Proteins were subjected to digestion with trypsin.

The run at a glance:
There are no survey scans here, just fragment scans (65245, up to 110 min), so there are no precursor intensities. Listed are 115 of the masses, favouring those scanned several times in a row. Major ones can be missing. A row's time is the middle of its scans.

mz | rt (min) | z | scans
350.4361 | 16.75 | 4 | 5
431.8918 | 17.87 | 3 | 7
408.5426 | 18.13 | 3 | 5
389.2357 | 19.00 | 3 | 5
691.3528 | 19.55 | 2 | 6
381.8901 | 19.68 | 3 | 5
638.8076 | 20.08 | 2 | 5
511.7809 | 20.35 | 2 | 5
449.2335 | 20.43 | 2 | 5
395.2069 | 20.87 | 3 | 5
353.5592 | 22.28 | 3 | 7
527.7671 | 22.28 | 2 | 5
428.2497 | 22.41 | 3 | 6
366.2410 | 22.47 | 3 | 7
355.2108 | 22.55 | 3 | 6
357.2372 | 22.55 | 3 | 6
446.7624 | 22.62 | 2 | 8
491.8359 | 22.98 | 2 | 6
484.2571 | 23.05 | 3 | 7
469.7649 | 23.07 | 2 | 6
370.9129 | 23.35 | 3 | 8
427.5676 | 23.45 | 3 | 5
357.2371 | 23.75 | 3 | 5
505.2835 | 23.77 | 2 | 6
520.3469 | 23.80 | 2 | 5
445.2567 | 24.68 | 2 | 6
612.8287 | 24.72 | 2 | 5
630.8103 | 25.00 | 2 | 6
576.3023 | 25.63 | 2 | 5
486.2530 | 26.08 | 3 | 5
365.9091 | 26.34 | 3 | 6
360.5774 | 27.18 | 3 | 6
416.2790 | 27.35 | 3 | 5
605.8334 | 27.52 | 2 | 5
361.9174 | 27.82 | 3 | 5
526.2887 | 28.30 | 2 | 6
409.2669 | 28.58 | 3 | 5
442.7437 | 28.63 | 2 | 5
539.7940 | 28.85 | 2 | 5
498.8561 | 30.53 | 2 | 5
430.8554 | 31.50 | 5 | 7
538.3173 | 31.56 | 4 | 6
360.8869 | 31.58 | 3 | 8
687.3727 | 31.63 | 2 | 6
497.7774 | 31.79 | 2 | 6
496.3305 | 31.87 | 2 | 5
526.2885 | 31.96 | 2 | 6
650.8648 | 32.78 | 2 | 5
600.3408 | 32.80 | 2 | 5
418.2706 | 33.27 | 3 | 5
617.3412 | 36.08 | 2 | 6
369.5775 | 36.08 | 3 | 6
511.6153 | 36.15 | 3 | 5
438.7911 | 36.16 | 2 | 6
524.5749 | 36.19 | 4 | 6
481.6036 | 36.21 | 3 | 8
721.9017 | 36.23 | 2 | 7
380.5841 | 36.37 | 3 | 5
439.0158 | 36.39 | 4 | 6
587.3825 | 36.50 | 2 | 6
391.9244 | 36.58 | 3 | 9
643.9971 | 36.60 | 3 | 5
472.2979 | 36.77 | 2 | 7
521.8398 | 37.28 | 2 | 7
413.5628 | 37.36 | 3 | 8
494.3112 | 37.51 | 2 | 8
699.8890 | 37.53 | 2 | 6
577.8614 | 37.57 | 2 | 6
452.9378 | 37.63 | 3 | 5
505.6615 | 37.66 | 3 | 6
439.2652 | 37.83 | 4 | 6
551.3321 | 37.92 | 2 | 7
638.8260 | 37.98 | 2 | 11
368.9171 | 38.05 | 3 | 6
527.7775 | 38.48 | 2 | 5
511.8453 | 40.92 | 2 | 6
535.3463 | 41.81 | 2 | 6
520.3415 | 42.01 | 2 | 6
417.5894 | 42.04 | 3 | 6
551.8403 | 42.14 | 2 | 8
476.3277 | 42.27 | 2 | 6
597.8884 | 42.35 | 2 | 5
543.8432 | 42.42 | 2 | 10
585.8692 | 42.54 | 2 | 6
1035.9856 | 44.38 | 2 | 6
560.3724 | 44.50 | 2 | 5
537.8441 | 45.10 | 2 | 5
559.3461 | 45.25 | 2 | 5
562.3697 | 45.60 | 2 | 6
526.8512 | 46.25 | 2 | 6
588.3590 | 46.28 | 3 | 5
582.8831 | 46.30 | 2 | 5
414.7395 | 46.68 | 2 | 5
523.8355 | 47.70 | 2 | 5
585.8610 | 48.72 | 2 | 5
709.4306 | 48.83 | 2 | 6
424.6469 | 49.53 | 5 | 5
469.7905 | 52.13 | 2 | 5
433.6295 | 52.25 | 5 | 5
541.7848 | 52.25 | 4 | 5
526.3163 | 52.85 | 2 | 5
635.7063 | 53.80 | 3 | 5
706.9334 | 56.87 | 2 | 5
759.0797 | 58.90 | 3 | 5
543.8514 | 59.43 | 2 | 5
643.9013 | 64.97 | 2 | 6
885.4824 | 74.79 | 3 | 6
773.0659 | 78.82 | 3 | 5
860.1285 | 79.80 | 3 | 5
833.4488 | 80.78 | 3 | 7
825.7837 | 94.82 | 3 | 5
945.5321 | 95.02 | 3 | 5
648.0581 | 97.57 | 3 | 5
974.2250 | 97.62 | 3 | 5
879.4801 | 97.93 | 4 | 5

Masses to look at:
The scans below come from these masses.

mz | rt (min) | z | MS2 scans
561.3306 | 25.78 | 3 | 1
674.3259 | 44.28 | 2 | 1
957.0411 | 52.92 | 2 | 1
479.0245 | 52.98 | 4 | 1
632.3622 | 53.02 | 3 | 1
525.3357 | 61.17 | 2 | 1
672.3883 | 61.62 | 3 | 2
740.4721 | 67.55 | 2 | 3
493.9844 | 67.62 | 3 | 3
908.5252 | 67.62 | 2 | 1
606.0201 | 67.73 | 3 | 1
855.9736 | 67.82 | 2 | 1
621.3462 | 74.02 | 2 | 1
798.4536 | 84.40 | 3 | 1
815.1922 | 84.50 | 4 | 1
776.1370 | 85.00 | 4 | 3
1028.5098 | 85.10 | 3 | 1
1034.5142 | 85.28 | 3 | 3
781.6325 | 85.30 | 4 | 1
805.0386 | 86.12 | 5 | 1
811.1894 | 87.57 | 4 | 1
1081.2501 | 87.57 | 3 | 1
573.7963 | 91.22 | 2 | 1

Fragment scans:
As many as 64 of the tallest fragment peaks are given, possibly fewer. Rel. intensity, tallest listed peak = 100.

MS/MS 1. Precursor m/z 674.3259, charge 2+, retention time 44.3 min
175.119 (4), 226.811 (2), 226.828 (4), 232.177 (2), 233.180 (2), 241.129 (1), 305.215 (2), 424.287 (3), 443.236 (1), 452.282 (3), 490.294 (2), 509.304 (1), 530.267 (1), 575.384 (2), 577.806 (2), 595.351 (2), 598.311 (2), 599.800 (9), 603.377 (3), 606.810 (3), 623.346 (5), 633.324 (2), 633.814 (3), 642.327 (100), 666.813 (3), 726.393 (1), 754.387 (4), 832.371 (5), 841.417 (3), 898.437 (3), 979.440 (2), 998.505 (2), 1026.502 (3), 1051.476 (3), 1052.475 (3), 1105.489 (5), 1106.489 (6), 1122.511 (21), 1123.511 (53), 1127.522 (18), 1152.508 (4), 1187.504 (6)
Candidates:
* (+304.21)-FGNMSGQM(+15.99)R (very likely, 90%)
Explained peaks: [(175.119, "y_1"), (305.215, "whole tag"), (424.287, "a_1"), (443.236, "y_4-CH4SO"), (452.282, "b_1"), (509.304, "b_2"), (530.267, "y_5-CH4SO"), (595.351, "a_3"), (623.346, "b_3"), (642.327, "parent-CH4SO 2+"), (726.393, "a_4"), (754.387, "b_4"), (832.371, "y_8-CH4SO"), (841.417, "b_5"), (898.437, "b_6"), (998.505, "a_7"), (1026.502, "b_7")]

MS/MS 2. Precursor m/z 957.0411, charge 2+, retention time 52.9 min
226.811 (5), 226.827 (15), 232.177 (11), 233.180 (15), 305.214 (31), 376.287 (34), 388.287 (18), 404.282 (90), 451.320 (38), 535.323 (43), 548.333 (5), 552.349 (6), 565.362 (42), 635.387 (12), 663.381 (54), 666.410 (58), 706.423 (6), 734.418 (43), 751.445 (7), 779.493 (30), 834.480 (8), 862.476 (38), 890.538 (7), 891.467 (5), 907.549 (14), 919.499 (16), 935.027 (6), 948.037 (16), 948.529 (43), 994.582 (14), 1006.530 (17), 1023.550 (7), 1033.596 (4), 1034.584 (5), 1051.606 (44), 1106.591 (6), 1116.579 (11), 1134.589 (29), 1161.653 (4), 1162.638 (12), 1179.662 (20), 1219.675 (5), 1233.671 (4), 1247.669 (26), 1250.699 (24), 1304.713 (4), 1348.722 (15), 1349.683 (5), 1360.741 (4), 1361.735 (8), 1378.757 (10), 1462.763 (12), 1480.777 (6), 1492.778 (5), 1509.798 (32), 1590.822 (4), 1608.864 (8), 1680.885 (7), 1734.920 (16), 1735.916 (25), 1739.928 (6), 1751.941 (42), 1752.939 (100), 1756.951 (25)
Candidates:
* (+304.21)-VMQAQGSQLTNK(+304.21) (near certain, 99%)
Explained peaks: [(305.214, "whole tag"), (376.287, "a_1"), (404.282, "b_1"), (451.320, "y_1"), (535.323, "b_2"), (548.333, "y_2-NH3"), (565.362, "y_2"), (635.387, "a_3"), (663.381, "b_3"), (666.410, "y_3"), (706.423, "a_4"), (734.418, "b_4"), (779.493, "y_4"), (834.480, "a_5"), (862.476, "b_5"), (907.549, "y_5"), (919.499, "b_6"), (948.037, "parent-H2O 2+"), (948.529, "parent-NH3 2+"), (994.582, "y_6"), (1006.530, "b_7"), (1033.596, "y_7-H2O"), (1034.584, "y_7-NH3"), (1051.606, "y_7"), (1106.591, "a_8"), (1116.579, "b_8-H2O"), (1134.589, "b_8"), (1161.653, "y_8-H2O"), (1162.638, "y_8-NH3"), (1179.662, "y_8"), (1219.675, "a_9"), (1233.671, "y_9-NH3"), (1247.669, "b_9"), (1250.699, "y_9"), (1348.722, "b_10"), (1360.741, "y_10-H2O"), (1361.735, "y_10-NH3"), (1378.757, "y_10"), (1462.763, "b_11"), (1492.778, "y_11-NH3"), (1509.798, "y_11")]

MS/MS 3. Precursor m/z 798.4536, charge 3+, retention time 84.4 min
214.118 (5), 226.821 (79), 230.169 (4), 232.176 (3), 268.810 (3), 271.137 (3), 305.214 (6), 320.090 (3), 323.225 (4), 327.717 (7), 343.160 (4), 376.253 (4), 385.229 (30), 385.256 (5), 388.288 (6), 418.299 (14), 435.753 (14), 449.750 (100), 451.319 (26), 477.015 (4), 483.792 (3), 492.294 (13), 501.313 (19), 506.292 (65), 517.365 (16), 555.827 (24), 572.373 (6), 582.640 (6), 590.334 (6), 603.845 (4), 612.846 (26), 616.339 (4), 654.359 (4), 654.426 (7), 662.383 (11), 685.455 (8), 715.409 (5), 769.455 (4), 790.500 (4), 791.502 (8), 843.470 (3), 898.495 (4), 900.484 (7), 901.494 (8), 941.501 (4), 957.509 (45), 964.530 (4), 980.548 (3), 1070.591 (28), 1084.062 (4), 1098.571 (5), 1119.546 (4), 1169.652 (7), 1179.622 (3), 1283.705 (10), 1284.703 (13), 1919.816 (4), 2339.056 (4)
Candidates:
* (+304.21)-IVHDELVNVLGGGAVDINVR (near certain, 99%)
Explained peaks: [(214.118, "internal VN"), (305.214, "whole tag"), (327.717, "b_3 2+"), (343.160, "internal DIN"), (385.229, "b_4 2+"), (418.299, "b_1"), (449.750, "b_5 2+"), (501.313, "y_4"), (506.292, "b_6 2+"), (517.365, "b_2"), (555.827, "b_7 2+"), (603.845, "b_8-H2O 2+"), (612.846, "b_8 2+"), (616.339, "y_5"), (654.426, "b_3"), (662.383, "b_9 2+"), (715.409, "y_6"), (769.455, "b_4"), (843.470, "y_8"), (898.495, "b_5"), (900.484, "y_9"), (901.494, "y_9 isotope"), (957.509, "y_10"), (1070.591, "y_11"), (1169.652, "y_12"), (1283.705, "y_13"), (1284.703, "y_13 isotope")]

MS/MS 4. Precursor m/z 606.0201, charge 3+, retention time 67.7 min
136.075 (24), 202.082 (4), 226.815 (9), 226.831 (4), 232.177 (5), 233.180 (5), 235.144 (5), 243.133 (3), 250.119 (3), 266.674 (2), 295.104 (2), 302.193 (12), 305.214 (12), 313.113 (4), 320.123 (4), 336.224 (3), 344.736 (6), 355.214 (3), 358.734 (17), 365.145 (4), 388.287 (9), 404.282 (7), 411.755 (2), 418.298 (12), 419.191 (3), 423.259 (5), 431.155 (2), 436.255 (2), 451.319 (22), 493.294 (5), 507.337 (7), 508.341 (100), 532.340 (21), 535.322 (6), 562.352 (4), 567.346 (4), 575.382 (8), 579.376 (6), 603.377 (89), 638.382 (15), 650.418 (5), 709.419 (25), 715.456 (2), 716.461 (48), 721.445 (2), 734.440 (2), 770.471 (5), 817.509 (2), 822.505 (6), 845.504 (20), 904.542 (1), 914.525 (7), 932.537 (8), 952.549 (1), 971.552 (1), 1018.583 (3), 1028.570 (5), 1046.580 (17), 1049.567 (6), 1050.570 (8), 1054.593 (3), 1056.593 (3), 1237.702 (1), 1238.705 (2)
Candidates:
* (+304.21)-LNAIESNYVGK(+304.21) (near certain, 99%)
Explained peaks: [(136.075, "immonium Y"), (202.082, "internal SN"), (243.133, "internal IE"), (305.214, "whole tag"), (365.145, "internal SNY"), (418.298, "b_1"), (451.319, "y_1"), (508.341, "y_2"), (532.340, "b_2"), (575.382, "a_3"), (603.377, "b_3"), (716.461, "b_4"), (770.471, "y_4"), (817.509, "a_5"), (845.504, "b_5"), (904.542, "a_6"), (914.525, "b_6-H2O"), (932.537, "b_6"), (971.552, "y_6"), (1018.583, "a_7"), (1028.570, "b_7-H2O"), (1046.580, "b_7")]

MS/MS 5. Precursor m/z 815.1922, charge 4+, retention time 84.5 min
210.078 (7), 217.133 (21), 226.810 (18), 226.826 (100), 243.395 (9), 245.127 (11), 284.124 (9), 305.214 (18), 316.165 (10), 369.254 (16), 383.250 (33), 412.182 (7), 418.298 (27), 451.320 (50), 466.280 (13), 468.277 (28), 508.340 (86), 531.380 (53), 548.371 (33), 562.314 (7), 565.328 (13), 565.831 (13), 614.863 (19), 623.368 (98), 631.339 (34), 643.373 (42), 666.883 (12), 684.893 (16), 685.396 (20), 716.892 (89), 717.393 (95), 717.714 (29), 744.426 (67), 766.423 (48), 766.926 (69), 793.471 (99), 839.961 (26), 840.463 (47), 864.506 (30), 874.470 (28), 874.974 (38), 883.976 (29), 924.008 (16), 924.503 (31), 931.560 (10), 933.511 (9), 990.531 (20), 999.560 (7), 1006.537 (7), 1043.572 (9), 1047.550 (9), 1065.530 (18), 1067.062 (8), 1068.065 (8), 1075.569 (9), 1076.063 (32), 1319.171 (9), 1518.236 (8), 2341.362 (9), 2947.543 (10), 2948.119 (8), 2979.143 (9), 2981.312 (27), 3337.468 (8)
Candidates:
* (+304.21)-IRVEEPTVGM(+15.99)VFSVNNGPFAGLDGK(+304.21) (near certain, 99%)
Explained peaks: [(217.133, "internal PF-CO"), (245.127, "internal PF"), (305.214, "whole tag"), (316.165, "internal PFA"), (418.298, "b_1"), (451.320, "y_1"), (466.280, "b_5 2+"), (508.340, "y_2"), (565.328, "b_7 2+"), (565.831, "b_7 2+ isotope"), (614.863, "b_8 2+"), (623.368, "y_3"), (631.339, "y_10-H2O 2+"), (643.373, "b_9 2+"), (716.892, "b_10 2+"), (717.393, "b_10 2+ isotope"), (766.423, "b_11 2+"), (766.926, "b_11 2+ isotope"), (793.471, "y_5"), (839.961, "b_12 2+"), (840.463, "b_12 2+ isotope"), (864.506, "y_6"), (874.470, "b_13-H2O 2+"), (874.974, "b_13-H2O 2+ isotope"), (924.008, "b_14-H2O 2+"), (924.503, "b_14-NH3 2+"), (931.560, "b_5"), (1075.569, "b_17 2+")]

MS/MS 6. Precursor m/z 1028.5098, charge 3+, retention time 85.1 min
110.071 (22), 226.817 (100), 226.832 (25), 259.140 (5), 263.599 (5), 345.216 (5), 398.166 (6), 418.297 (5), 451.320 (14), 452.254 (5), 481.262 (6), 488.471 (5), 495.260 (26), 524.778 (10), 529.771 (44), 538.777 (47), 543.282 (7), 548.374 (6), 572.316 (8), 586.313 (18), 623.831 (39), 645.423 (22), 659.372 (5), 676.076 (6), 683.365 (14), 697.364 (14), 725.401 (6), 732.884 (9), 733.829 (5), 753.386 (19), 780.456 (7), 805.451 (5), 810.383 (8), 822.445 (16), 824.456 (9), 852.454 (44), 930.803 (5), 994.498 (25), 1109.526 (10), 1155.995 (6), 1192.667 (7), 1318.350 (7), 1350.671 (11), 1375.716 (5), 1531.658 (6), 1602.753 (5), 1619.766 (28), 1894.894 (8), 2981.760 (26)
Candidates:
* (+304.21)-FD(-18.01)GFVHSIGFAPGDQLDGDYVNAVTR (very likely, 85%)
Explained peaks: [(110.071, "immonium H"), (259.140, "y_2-NH3"), (398.166, "internal PGDQ"), (495.260, "b_6 2+"), (529.771, "b_7-H2O 2+"), (538.777, "b_7 2+"), (543.282, "y_5-NH3"), (586.313, "b_8-H2O 2+"), (623.831, "b_9 2+"), (697.364, "b_10 2+"), (732.884, "b_11 2+"), (753.386, "b_4"), (810.383, "y_15 2+"), (822.445, "y_7"), (824.456, "a_5"), (852.454, "b_5"), (994.498, "y_9"), (1109.526, "y_10"), (1350.671, "y_12"), (1375.716, "b_10-H2O"), (1602.753, "y_15-NH3"), (1619.766, "y_15"), (1894.894, "y_18")]

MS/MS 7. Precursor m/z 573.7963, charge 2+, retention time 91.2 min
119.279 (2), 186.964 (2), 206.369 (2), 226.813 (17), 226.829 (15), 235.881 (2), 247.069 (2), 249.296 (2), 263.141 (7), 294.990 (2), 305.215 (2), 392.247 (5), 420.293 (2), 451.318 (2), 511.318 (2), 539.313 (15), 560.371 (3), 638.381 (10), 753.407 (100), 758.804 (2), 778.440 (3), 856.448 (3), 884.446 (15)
Candidates:
* (+304.21)-SFVDMML (very likely, 95%)
Explained peaks: [(263.141, "y_2"), (305.215, "whole tag"), (392.247, "b_1"), (511.318, "a_2"), (539.313, "b_2"), (638.381, "b_3"), (753.407, "b_4"), (856.448, "a_5"), (884.446, "b_5")]

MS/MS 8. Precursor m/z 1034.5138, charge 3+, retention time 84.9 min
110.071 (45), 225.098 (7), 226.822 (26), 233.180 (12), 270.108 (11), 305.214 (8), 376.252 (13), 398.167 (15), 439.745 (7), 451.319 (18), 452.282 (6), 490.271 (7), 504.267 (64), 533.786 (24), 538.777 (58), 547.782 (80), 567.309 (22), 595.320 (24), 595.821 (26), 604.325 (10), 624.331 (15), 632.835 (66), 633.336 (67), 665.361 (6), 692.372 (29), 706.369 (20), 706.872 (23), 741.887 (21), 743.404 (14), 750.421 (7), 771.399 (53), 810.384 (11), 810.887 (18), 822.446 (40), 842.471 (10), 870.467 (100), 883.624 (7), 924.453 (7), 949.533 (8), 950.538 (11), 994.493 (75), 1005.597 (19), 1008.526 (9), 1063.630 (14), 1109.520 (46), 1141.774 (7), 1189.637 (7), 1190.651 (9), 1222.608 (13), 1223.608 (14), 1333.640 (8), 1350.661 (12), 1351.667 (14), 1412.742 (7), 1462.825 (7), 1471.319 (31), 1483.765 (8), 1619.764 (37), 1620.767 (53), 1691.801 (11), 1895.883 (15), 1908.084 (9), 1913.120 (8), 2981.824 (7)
Relative to scan 6, this peptide measures about 18.01 Da heavier. Shared peaks include scan 6's y_7, y_9, y_10, y_12, y_15 and y_15 2+. Moved by the same mass, divided by the ion's charge: scan 6's b_4 to 771.399, b_5 to 870.467, b_6 2+ to 504.267, b_7 2+ to 547.782, b_9 2+ to 632.835.
Candidates:
* (+304.21)-FDGFVHSIGFAPGDQLDGDYVNAVTR (near certain, 99%)
Explained peaks: [(110.071, "immonium H"), (225.098, "internal HS"), (270.108, "internal PGD"), (305.214, "whole tag"), (398.167, "internal PGDQ"), (452.282, "b_1"), (504.267, "b_6 2+"), (538.777, "b_7-H2O 2+"), (547.782, "b_7 2+"), (567.309, "b_2"), (595.320, "b_8-H2O 2+"), (595.821, "b_8-H2O 2+ isotope"), (604.325, "b_8 2+"), (624.331, "b_3"), (632.835, "b_9 2+"), (633.336, "b_9 2+ isotope"), (706.369, "b_10 2+"), (706.872, "b_10 2+ isotope"), (741.887, "b_11 2+"), (743.404, "a_4"), (771.399, "b_4"), (810.384, "y_15 2+"), (810.887, "y_15 2+ isotope"), (822.446, "y_7"), (842.471, "a_5"), (870.467, "b_5"), (994.493, "y_9"), (1109.520, "y_10"), (1189.637, "b_8-H2O"), (1222.608, "y_11"), (1223.608, "y_11 isotope"), (1333.640, "y_12-NH3"), (1350.661, "y_12"), (1351.667, "y_12 isotope"), (1619.764, "y_15"), (1620.767, "y_15 isotope")]

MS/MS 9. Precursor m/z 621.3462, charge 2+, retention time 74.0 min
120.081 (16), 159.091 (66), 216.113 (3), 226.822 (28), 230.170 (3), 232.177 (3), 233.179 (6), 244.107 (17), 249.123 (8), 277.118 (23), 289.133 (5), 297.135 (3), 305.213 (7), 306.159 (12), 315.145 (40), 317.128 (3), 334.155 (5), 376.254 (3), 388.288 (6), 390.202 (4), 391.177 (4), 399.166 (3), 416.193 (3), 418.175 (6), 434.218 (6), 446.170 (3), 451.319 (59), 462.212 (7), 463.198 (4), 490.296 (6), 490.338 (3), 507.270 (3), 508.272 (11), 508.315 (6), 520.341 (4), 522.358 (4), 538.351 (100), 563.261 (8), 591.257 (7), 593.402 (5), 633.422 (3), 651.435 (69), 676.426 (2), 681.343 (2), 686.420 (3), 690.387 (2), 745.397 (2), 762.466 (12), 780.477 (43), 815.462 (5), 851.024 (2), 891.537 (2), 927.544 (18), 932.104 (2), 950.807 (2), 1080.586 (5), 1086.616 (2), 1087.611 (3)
Candidates:
* AGWFELSK(+304.21) (near certain, 99%)
Explained peaks: [(120.081, "immonium F"), (159.091, "immonium W"), (216.113, "internal GW-CO"), (244.107, "internal GW"), (249.123, "internal FE-CO"), (277.118, "internal FE"), (297.135, "b_3-H2O"), (305.213, "whole tag"), (306.159, "internal WF-CO"), (315.145, "b_3"), (334.155, "internal WF"), (390.202, "internal FEL"), (391.177, "internal GWF"), (434.218, "a_4"), (451.319, "y_1"), (462.212, "b_4"), (463.198, "internal WFE"), (520.341, "y_2-H2O"), (538.351, "y_2"), (563.261, "a_5"), (591.257, "b_5"), (633.422, "y_3-H2O"), (651.435, "y_3"), (762.466, "y_4-H2O"), (780.477, "y_4"), (927.544, "y_5")]

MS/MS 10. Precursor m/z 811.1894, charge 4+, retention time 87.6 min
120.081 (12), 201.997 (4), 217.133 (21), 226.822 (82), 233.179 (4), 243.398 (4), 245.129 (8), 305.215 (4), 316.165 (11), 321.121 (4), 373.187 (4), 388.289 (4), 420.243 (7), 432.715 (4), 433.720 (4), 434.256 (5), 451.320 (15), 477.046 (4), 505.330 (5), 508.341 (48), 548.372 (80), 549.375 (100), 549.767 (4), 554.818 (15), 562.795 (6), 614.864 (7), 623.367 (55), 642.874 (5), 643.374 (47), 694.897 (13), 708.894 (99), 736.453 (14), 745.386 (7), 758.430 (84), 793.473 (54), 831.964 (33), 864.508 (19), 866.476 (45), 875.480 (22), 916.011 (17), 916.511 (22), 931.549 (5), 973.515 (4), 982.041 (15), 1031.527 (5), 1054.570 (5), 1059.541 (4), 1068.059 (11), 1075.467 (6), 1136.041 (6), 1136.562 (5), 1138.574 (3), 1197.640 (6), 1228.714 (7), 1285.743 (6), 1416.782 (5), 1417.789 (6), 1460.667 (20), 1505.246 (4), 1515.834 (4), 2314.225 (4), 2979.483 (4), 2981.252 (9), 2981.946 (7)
Relative to scan 5, this peptide measures about 16.01 Da lighter. Shared peaks include scan 5's b_5, b_8 2+, b_9 2+, y_1, y_2, y_3, y_5 and y_6. Shifted by that mass, divided by the ion's charge: that scan's b_10 2+ to 708.894, b_11 2+ to 758.430, b_12 2+ to 831.964.
Candidates:
* (+304.21)-IRVEEPTVGMVFSVNNGPFAGLDGK(+304.21) (near certain, 99%)
Explained peaks: [(120.081, "immonium F"), (217.133, "internal PF-CO"), (245.129, "internal PF"), (305.215, "whole tag"), (316.165, "internal PFA"), (373.187, "internal GPFA"), (451.320, "y_1"), (508.341, "y_2"), (554.818, "y_8 2+"), (614.864, "b_8 2+"), (623.367, "y_3"), (643.374, "b_9 2+"), (708.894, "b_10 2+"), (736.453, "y_4"), (758.430, "b_11 2+"), (793.473, "y_5"), (831.964, "b_12 2+"), (864.508, "y_6"), (866.476, "b_13-H2O 2+"), (875.480, "b_13 2+"), (916.011, "b_14-H2O 2+"), (916.511, "b_14-H2O 2+ isotope"), (931.549, "b_5"), (973.515, "b_15-NH3 2+"), (982.041, "b_15 2+"), (1228.714, "b_8"), (1285.743, "b_9"), (1416.782, "b_10"), (1417.789, "b_10 isotope")]

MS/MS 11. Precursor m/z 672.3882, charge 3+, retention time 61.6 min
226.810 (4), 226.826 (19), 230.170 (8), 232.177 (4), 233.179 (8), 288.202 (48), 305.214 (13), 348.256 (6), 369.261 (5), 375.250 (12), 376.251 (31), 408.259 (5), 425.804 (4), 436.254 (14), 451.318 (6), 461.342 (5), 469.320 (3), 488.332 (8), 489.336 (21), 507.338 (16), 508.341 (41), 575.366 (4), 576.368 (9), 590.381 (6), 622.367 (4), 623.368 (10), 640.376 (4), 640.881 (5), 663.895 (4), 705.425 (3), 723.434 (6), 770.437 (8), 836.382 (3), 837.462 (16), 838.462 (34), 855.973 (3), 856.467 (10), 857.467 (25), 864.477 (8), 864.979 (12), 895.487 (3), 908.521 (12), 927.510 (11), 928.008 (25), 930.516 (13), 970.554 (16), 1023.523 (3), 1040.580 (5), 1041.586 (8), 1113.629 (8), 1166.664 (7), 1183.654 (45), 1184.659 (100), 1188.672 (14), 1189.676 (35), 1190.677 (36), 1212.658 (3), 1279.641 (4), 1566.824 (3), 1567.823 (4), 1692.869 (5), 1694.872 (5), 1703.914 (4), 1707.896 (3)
Candidates:
* (+304.21)-K(+304.21)ISIETSNMDIR (very likely, 90%)
Explained peaks: [(288.202, "y_2"), (305.214, "whole tag"), (369.261, "b_1 2+"), (425.804, "b_2 2+"), (469.320, "b_3 2+"), (590.381, "b_5 2+"), (864.477, "b_10 2+"), (864.979, "b_10 2+ isotope")]

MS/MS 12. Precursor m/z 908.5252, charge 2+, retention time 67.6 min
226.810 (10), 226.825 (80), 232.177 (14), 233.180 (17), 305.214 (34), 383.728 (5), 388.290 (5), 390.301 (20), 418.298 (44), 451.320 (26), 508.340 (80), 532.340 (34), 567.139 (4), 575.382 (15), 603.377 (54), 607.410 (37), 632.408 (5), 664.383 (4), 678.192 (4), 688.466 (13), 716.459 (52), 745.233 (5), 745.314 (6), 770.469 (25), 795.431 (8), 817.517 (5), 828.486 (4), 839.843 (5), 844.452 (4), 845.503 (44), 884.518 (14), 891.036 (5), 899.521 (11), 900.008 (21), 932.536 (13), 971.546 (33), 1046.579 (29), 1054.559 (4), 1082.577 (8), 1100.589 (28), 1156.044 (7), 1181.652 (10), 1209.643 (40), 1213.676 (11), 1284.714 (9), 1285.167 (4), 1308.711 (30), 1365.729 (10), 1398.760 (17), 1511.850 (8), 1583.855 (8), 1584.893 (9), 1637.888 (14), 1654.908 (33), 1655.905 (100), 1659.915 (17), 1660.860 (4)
Same neutral mass as scan 4, in a different charge state and at about the same time. The peaks in common include scan 4's b_4, b_5, b_6, b_7, y_1, y_2, y_4 and y_6.
Candidates:
* (+304.21)-LNAIESNYVGK(+304.21) (near certain, 99%)
Explained peaks: [(305.214, "whole tag"), (390.301, "a_1"), (418.298, "b_1"), (451.320, "y_1"), (508.340, "y_2"), (532.340, "b_2"), (575.382, "a_3"), (603.377, "b_3"), (607.410, "y_3"), (688.466, "a_4"), (716.459, "b_4"), (770.469, "y_4"), (828.486, "b_5-NH3"), (845.503, "b_5"), (884.518, "y_5"), (899.521, "parent-H2O 2+"), (900.008, "parent-NH3 2+"), (932.536, "b_6"), (971.546, "y_6"), (1046.579, "b_7"), (1082.577, "y_7-H2O"), (1100.589, "y_7"), (1181.652, "a_8"), (1209.643, "b_8"), (1213.676, "y_8"), (1284.714, "y_9"), (1308.711, "b_9"), (1365.729, "b_10"), (1398.760, "y_10")]

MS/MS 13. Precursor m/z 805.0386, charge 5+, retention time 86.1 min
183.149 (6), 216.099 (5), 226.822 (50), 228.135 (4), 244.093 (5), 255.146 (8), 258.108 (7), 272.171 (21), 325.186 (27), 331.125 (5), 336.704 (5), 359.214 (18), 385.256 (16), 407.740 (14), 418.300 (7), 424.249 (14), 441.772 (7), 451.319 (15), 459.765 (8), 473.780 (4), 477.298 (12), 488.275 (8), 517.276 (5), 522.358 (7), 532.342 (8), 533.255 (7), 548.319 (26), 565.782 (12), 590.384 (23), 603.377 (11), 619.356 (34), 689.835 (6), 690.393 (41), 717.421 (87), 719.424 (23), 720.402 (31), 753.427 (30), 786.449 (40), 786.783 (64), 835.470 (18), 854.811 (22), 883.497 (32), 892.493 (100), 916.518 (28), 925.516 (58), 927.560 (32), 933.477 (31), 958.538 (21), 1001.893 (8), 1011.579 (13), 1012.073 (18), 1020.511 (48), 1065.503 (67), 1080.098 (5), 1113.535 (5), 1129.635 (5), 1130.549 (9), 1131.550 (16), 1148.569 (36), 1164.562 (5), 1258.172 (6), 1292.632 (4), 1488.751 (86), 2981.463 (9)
Candidates:
* (+304.21)-ATLEQAGLSADK(+304.21)IDHVVFGNVVQSGADAAYLPR (near certain, 99%)
Explained peaks: [(216.099, "internal QS"), (228.135, "internal VQ"), (244.093, "internal GAD"), (255.146, "y_2-NH3"), (258.108, "internal EQ"), (272.171, "y_2"), (331.125, "internal SGAD"), (385.256, "y_3"), (477.298, "b_2"), (548.319, "y_4"), (565.782, "y_11-H2O 2+"), (590.384, "b_3"), (619.356, "y_5"), (690.393, "y_6"), (719.424, "b_4"), (720.402, "b_15 3+"), (753.427, "b_16 3+"), (786.449, "b_17 3+"), (786.783, "b_17 3+ isotope"), (835.470, "b_18 3+"), (892.493, "b_20 3+"), (925.516, "b_21 3+"), (933.477, "y_9"), (958.538, "b_22 3+"), (1011.579, "b_14 2+"), (1012.073, "b_14 2+ isotope"), (1020.511, "y_10"), (1080.098, "b_15 2+"), (1129.635, "b_16 2+"), (1130.549, "y_11-H2O"), (1131.550, "y_11-NH3"), (1148.569, "y_11")]
Probable second peptide in the scan: (+304.21)-LNANPIPVQVPIGMEDTFR, charge 3, m/z 805.77; its peaks: b_2 532.342, b_3 603.377, b_4 717.421, b_6 927.560, y_9 1065.503, y_11 1292.632, y_13 1488.751

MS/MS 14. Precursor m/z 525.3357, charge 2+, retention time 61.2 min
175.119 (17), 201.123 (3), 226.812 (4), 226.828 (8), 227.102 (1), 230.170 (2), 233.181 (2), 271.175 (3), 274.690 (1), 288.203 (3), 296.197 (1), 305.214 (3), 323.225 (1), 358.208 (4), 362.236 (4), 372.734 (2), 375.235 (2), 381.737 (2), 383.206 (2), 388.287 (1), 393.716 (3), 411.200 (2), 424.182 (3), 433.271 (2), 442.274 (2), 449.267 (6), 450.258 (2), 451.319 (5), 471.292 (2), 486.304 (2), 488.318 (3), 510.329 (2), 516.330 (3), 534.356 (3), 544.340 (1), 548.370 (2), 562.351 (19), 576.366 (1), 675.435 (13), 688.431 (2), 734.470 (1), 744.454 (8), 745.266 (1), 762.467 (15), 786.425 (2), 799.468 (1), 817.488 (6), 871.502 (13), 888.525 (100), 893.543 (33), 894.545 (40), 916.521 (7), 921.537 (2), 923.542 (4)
Candidates:
* (+304.21)-GSILSIR (near certain, 99%)
Explained peaks: [(175.119, "y_1"), (271.175, "y_2-NH3"), (288.203, "y_2"), (305.214, "whole tag"), (358.208, "y_3-NH3"), (362.236, "b_1"), (375.235, "y_3"), (449.267, "b_2"), (471.292, "y_4-NH3"), (488.318, "y_4"), (516.330, "parent-H2O 2+"), (534.356, "a_3"), (544.340, "b_3-H2O"), (562.351, "b_3"), (675.435, "b_4"), (688.431, "y_6"), (734.470, "a_5"), (744.454, "b_5-H2O"), (762.467, "b_5")]

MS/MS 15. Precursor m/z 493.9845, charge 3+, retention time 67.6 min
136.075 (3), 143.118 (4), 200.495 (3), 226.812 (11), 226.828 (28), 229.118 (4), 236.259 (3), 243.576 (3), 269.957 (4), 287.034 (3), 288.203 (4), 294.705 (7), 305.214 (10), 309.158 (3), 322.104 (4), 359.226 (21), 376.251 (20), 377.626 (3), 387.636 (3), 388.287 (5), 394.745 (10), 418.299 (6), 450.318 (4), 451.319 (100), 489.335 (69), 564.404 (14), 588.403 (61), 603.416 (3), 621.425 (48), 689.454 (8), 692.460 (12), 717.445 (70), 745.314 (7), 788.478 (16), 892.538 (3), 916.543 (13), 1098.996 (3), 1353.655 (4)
Candidates:
* (+304.21)-AIVEAAGLK(+304.21) (near certain, 99%)
Explained peaks: [(229.118, "internal VE"), (305.214, "whole tag"), (376.251, "b_1"), (451.319, "y_1"), (489.335, "b_2"), (564.404, "y_2"), (588.403, "b_3"), (603.416, "y_3-H2O"), (621.425, "y_3"), (689.454, "a_4"), (692.460, "y_4"), (717.445, "b_4"), (788.478, "b_5"), (892.538, "y_6"), (916.543, "b_7")]

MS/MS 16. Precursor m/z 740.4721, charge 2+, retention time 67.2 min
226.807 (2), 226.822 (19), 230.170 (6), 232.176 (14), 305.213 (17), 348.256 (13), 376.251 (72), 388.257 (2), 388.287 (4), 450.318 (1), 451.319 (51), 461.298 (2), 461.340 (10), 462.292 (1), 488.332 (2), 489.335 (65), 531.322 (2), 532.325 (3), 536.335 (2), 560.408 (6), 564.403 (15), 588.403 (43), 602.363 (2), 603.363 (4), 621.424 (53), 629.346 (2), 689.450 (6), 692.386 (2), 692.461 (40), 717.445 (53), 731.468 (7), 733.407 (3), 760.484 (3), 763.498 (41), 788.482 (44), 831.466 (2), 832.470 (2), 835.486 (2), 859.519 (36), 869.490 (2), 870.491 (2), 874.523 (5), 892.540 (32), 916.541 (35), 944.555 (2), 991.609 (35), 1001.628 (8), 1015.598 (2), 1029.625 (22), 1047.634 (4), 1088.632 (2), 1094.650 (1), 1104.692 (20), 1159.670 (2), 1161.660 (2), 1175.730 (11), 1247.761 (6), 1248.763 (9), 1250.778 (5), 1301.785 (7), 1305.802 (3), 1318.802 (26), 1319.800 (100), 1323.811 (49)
Same neutral mass as scan 15, in a different charge state and at about the same time. The peaks in common include that scan's b_4, b_5, b_7, y_1, y_2, y_3, y_4 and y_6.
Candidates:
* (+304.21)-AIVEAAGLK(+304.21) (near certain, 99%)
Explained peaks: [(305.213, "whole tag"), (348.256, "a_1"), (376.251, "b_1"), (451.319, "y_1"), (461.340, "a_2"), (489.335, "b_2"), (560.408, "a_3"), (564.403, "y_2"), (588.403, "b_3"), (621.424, "y_3"), (689.450, "a_4"), (692.461, "y_4"), (717.445, "b_4"), (731.468, "parent-H2O 2+"), (760.484, "a_5"), (763.498, "y_5"), (788.482, "b_5"), (859.519, "b_6"), (874.523, "y_6-H2O"), (892.540, "y_6"), (916.541, "b_7"), (991.609, "y_7"), (1001.628, "a_8"), (1029.625, "b_8"), (1104.692, "y_8")]

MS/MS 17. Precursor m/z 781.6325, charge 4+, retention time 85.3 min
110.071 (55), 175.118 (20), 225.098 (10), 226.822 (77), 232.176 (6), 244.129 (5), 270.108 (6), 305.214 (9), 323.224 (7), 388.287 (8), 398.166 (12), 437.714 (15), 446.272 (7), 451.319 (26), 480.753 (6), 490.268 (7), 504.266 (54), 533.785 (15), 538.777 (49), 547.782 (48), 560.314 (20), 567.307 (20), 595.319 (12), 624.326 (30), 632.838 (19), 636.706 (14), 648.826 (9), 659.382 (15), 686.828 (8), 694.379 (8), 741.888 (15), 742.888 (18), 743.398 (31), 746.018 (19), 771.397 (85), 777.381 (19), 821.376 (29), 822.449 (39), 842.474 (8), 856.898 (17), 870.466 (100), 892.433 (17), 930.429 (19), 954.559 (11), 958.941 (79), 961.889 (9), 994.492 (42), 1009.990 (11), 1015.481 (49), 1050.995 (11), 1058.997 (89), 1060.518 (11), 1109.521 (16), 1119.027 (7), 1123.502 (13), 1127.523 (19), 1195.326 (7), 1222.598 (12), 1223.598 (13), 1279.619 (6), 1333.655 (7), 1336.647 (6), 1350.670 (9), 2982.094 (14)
Relative to scan 8, this peptide measures about 21.98 Da heavier. Shared peaks include scan 8's b_7 2+, b_9 2+, b_11 2+, y_7, y_9, y_10, y_11 and y_12. Moved by the same mass, divided by the ion's charge: that scan's y_15 2+ to 821.376.
Candidates:
* (+304.21)-FDGFVHSIGFAPGDQLDGDYVNAVTR plus a sodium ion in place of a proton (+21.982 Da), site not determined (very likely, 90%)
Explained peaks: [(110.071, "immonium H"), (175.118, "y_1"), (225.098, "internal HS"), (305.214, "whole tag"), (446.272, "y_4"), (504.266, "b_6 2+"), (538.777, "b_7-H2O 2+"), (547.782, "b_7 2+"), (560.314, "y_5"), (567.307, "b_2"), (595.319, "b_8-H2O 2+"), (624.326, "b_3"), (632.838, "b_9 2+"), (659.382, "y_6"), (741.888, "b_11 2+"), (771.397, "b_4"), (777.381, "parent-NH3 4+"), (821.376, "y_15 2+"), (822.449, "y_7"), (842.474, "a_5"), (856.898, "y_16 2+"), (870.466, "b_5"), (930.429, "y_17 2+"), (958.941, "y_18 2+"), (994.492, "y_9"), (1015.481, "y_19 2+"), (1058.997, "y_20 2+"), (1109.521, "y_10"), (1127.523, "y_21 2+"), (1222.598, "y_11"), (1223.598, "y_11 isotope"), (1350.670, "y_12")]

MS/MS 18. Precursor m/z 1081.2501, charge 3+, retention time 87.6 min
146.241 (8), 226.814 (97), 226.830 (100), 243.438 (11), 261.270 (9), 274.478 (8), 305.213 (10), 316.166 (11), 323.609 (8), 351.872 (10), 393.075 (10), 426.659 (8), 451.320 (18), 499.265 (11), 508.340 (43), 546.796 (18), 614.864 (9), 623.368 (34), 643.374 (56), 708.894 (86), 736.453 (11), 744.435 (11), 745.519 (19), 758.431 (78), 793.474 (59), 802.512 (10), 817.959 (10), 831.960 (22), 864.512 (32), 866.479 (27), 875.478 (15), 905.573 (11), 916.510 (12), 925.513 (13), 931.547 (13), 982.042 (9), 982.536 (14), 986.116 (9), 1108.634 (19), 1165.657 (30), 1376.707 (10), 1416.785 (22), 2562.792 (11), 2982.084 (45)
Same neutral mass as scan 10, in a different charge state and at about the same time. Shared peaks include that scan's b_13 2+, b_15 2+, y_1, y_2, y_3, y_4, y_5 and y_6.
Candidates:
* (+304.21)-IRVEEPTVGMVFSVNNGPFAGLDGK(+304.21) (near certain, 99%)
Explained peaks: [(305.213, "whole tag"), (316.166, "internal PFA"), (451.320, "y_1"), (508.340, "y_2"), (614.864, "b_8 2+"), (623.368, "y_3"), (643.374, "b_9 2+"), (708.894, "b_10 2+"), (736.453, "y_4"), (758.431, "b_11 2+"), (793.474, "y_5"), (802.512, "b_4"), (831.960, "b_12 2+"), (864.512, "y_6"), (866.479, "b_13-H2O 2+"), (875.478, "b_13 2+"), (916.510, "b_14-NH3 2+"), (931.547, "b_5"), (982.042, "b_15 2+"), (982.536, "b_15 2+ isotope"), (1108.634, "y_8"), (1165.657, "y_9"), (1376.707, "y_11-NH3"), (1416.785, "b_10")]

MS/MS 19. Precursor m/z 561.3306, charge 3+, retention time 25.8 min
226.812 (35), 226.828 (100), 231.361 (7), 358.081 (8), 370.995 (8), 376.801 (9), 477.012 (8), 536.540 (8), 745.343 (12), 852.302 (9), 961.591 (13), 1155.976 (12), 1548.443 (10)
Candidates: unassigned

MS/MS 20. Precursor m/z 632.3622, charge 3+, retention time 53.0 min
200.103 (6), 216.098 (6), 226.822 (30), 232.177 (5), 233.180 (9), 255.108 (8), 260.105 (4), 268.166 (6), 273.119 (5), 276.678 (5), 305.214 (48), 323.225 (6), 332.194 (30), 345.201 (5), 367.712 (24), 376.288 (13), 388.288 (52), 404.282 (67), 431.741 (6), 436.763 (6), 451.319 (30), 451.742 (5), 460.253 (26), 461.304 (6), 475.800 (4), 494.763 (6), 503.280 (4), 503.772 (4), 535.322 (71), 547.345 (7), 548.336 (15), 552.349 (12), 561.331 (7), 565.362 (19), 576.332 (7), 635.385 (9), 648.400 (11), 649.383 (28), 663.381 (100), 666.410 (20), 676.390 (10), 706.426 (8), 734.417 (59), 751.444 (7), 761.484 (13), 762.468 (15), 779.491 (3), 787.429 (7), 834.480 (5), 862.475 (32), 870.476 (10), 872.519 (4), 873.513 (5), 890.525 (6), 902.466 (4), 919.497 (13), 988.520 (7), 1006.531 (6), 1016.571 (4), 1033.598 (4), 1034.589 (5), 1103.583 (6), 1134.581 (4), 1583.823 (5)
Compared with scan 2, the neutral mass is about 18.00 Da lighter. The peaks in common include that scan's b_3, b_4, b_5, b_6, y_1, y_2, y_3 and y_4. Moved by the same mass: scan 2's b_7 to 988.520, y_7 to 1033.598.
Candidates:
* (+304.21)-VMQAQGS(-18.01)QLTNK(+304.21) (likely, 80%)
Explained peaks: [(200.103, "internal QA"), (216.098, "internal TN"), (255.108, "internal QGS(-18.01)"), (260.105, "internal MQ"), (305.214, "whole tag"), (376.288, "a_1"), (404.282, "b_1"), (451.319, "y_1"), (535.322, "b_2"), (548.336, "y_2-NH3"), (565.362, "y_2"), (635.385, "a_3"), (648.400, "y_3-H2O"), (649.383, "y_3-NH3"), (663.381, "b_3"), (666.410, "y_3"), (706.426, "a_4"), (734.417, "b_4"), (761.484, "y_4-H2O"), (762.468, "y_4-NH3"), (779.491, "y_4"), (834.480, "a_5"), (862.475, "b_5"), (890.525, "y_5-NH3"), (902.466, "b_6-NH3"), (919.497, "b_6"), (988.520, "b_7"), (1016.571, "y_7-NH3"), (1033.598, "y_7")]

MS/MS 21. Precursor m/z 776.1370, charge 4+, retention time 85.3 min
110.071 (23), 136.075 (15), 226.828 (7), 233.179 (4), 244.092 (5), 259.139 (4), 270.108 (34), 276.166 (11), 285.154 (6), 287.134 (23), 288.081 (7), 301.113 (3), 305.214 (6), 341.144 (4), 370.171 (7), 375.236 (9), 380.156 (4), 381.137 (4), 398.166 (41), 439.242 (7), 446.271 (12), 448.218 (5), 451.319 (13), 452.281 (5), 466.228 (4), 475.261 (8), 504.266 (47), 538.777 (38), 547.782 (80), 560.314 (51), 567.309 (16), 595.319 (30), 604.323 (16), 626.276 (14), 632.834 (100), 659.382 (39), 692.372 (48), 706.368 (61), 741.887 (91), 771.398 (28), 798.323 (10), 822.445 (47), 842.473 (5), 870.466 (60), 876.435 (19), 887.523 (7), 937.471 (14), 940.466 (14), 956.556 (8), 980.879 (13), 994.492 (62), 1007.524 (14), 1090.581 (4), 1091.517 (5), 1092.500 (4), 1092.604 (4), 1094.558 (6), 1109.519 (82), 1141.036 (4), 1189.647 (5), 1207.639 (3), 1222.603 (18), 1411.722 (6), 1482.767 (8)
The same neutral mass as scan 8, in a different charge state and at about the same time. The peaks in common include that scan's b_8 2+, b_9 2+, b_10 2+, b_11 2+, y_7, y_9, y_10 and y_11.
Candidates:
* (+304.21)-FDGFVHSIGFAPGDQLDGDYVNAVTR (near certain, 99%)
Explained peaks: [(110.071, "immonium H"), (136.075, "immonium Y"), (244.092, "internal DQ"), (259.139, "y_2-NH3"), (270.108, "internal PGD"), (276.166, "y_2"), (285.154, "internal VNA"), (288.081, "internal DGD"), (301.113, "internal GDQ"), (305.214, "whole tag"), (341.144, "internal APGD"), (375.236, "y_3"), (398.166, "internal PGDQ"), (446.271, "y_4"), (448.218, "internal YVNA"), (452.281, "b_1"), (504.266, "b_6 2+"), (538.777, "b_7-H2O 2+"), (547.782, "b_7 2+"), (560.314, "y_5"), (567.309, "b_2"), (595.319, "b_8-H2O 2+"), (604.323, "b_8 2+"), (626.276, "internal PGDQLD"), (632.834, "b_9 2+"), (659.382, "y_6"), (706.368, "b_10 2+"), (741.887, "b_11 2+"), (771.398, "b_4"), (822.445, "y_7"), (842.473, "a_5"), (870.466, "b_5"), (876.435, "b_14 2+"), (937.471, "y_8"), (940.466, "b_15 2+"), (994.492, "y_9"), (1007.524, "b_6"), (1091.517, "y_10-H2O"), (1092.500, "y_10-NH3"), (1094.558, "b_7"), (1109.519, "y_10"), (1207.639, "b_8"), (1222.603, "y_11"), (1411.722, "b_10"), (1482.767, "b_11")]

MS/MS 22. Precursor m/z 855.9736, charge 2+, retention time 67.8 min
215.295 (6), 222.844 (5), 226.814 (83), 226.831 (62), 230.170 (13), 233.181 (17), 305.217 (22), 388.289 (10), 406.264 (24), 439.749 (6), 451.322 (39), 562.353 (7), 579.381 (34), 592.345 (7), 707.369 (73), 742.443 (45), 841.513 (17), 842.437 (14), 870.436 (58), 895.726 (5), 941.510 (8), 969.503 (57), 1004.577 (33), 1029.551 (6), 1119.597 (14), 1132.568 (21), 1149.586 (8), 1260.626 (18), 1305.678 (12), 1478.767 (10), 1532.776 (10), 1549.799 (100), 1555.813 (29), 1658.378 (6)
Candidates:
* (+304.21)-TWDYVYQK(+304.21) (near certain, 99%)
Explained peaks: [(305.217, "whole tag"), (406.264, "b_1"), (451.322, "y_1"), (562.353, "y_2-NH3"), (579.381, "y_2"), (592.345, "b_2"), (707.369, "b_3"), (742.443, "y_3"), (841.513, "y_4"), (842.437, "a_4"), (870.436, "b_4"), (941.510, "a_5"), (969.503, "b_5"), (1004.577, "y_5"), (1119.597, "y_6"), (1132.568, "b_6"), (1260.626, "b_7"), (1305.678, "y_7")]

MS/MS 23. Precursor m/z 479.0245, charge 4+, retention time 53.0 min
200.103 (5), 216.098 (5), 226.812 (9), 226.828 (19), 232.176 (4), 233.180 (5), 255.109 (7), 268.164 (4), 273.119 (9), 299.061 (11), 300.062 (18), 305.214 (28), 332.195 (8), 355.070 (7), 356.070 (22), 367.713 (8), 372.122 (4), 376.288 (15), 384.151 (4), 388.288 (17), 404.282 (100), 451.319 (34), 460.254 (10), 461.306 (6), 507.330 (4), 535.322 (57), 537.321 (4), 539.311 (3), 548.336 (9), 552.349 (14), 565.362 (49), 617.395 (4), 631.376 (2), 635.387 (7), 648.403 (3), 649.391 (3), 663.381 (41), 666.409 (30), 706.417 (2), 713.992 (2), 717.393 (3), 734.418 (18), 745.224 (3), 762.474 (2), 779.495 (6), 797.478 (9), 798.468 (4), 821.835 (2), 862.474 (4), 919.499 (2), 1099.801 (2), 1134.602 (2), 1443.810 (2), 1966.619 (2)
Same neutral mass as scan 2, in a different charge state and at about the same time. Recurring here: that scan's b_3, b_4, b_5, b_6, y_1, y_2, y_3 and y_4.
Candidates:
* (+304.21)-VMQAQGSQLTNK(+304.21) (near certain, 99%)
Explained peaks: [(200.103, "internal QA"), (216.098, "internal SQ"), (255.109, "internal QGS-H2O"), (273.119, "internal QGS"), (305.214, "whole tag"), (376.288, "a_1"), (404.282, "b_1"), (451.319, "y_1"), (507.330, "a_2"), (535.322, "b_2"), (548.336, "y_2-NH3"), (565.362, "y_2"), (635.387, "a_3"), (648.403, "y_3-H2O"), (663.381, "b_3"), (666.409, "y_3"), (717.393, "b_4-NH3"), (734.418, "b_4"), (762.474, "y_4-NH3"), (779.495, "y_4"), (862.474, "b_5"), (919.499, "b_6")]

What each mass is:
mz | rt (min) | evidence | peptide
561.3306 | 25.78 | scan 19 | no label
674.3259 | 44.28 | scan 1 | (+304.21)-FGNMSGQM(+15.99)R
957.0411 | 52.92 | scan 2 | (+304.21)-VMQAQGSQLTNK(+304.21)
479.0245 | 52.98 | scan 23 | (+304.21)-VMQAQGSQLTNK(+304.21)
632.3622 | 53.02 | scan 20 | (+304.21)-VMQAQGS(-18.01)QLTNK(+304.21) (uncertain)
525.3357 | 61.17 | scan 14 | (+304.21)-GSILSIR
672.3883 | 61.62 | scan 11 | (+304.21)-K(+304.21)ISIETSNMDIR
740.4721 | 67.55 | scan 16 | (+304.21)-AIVEAAGLK(+304.21)
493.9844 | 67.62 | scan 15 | (+304.21)-AIVEAAGLK(+304.21)
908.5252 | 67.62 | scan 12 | (+304.21)-LNAIESNYVGK(+304.21)
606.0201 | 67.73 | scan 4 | (+304.21)-LNAIESNYVGK(+304.21)
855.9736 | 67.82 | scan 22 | (+304.21)-TWDYVYQK(+304.21)
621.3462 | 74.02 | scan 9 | AGWFELSK(+304.21)
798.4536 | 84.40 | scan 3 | (+304.21)-IVHDELVNVLGGGAVDINVR
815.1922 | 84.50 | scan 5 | (+304.21)-IRVEEPTVGM(+15.99)VFSVNNGPFAGLDGK(+304.21)
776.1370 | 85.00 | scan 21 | (+304.21)-FDGFVHSIGFAPGDQLDGDYVNAVTR
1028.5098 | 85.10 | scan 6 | (+304.21)-FD(-18.01)GFVHSIGFAPGDQLDGDYVNAVTR
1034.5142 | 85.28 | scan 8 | (+304.21)-FDGFVHSIGFAPGDQLDGDYVNAVTR
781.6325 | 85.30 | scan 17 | (+304.21)-FDGFVHSIGFAPGDQLDGDYVNAVTR with a sodium ion in place of a proton (+21.982 Da) (unlocalised)
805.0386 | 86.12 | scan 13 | (+304.21)-ATLEQAGLSADK(+304.21)IDHVVFGNVVQSGADAAYLPR
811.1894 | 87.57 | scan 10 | (+304.21)-IRVEEPTVGMVFSVNNGPFAGLDGK(+304.21)
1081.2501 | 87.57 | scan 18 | (+304.21)-IRVEEPTVGMVFSVNNGPFAGLDGK(+304.21)
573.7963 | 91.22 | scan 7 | (+304.21)-SFVDMML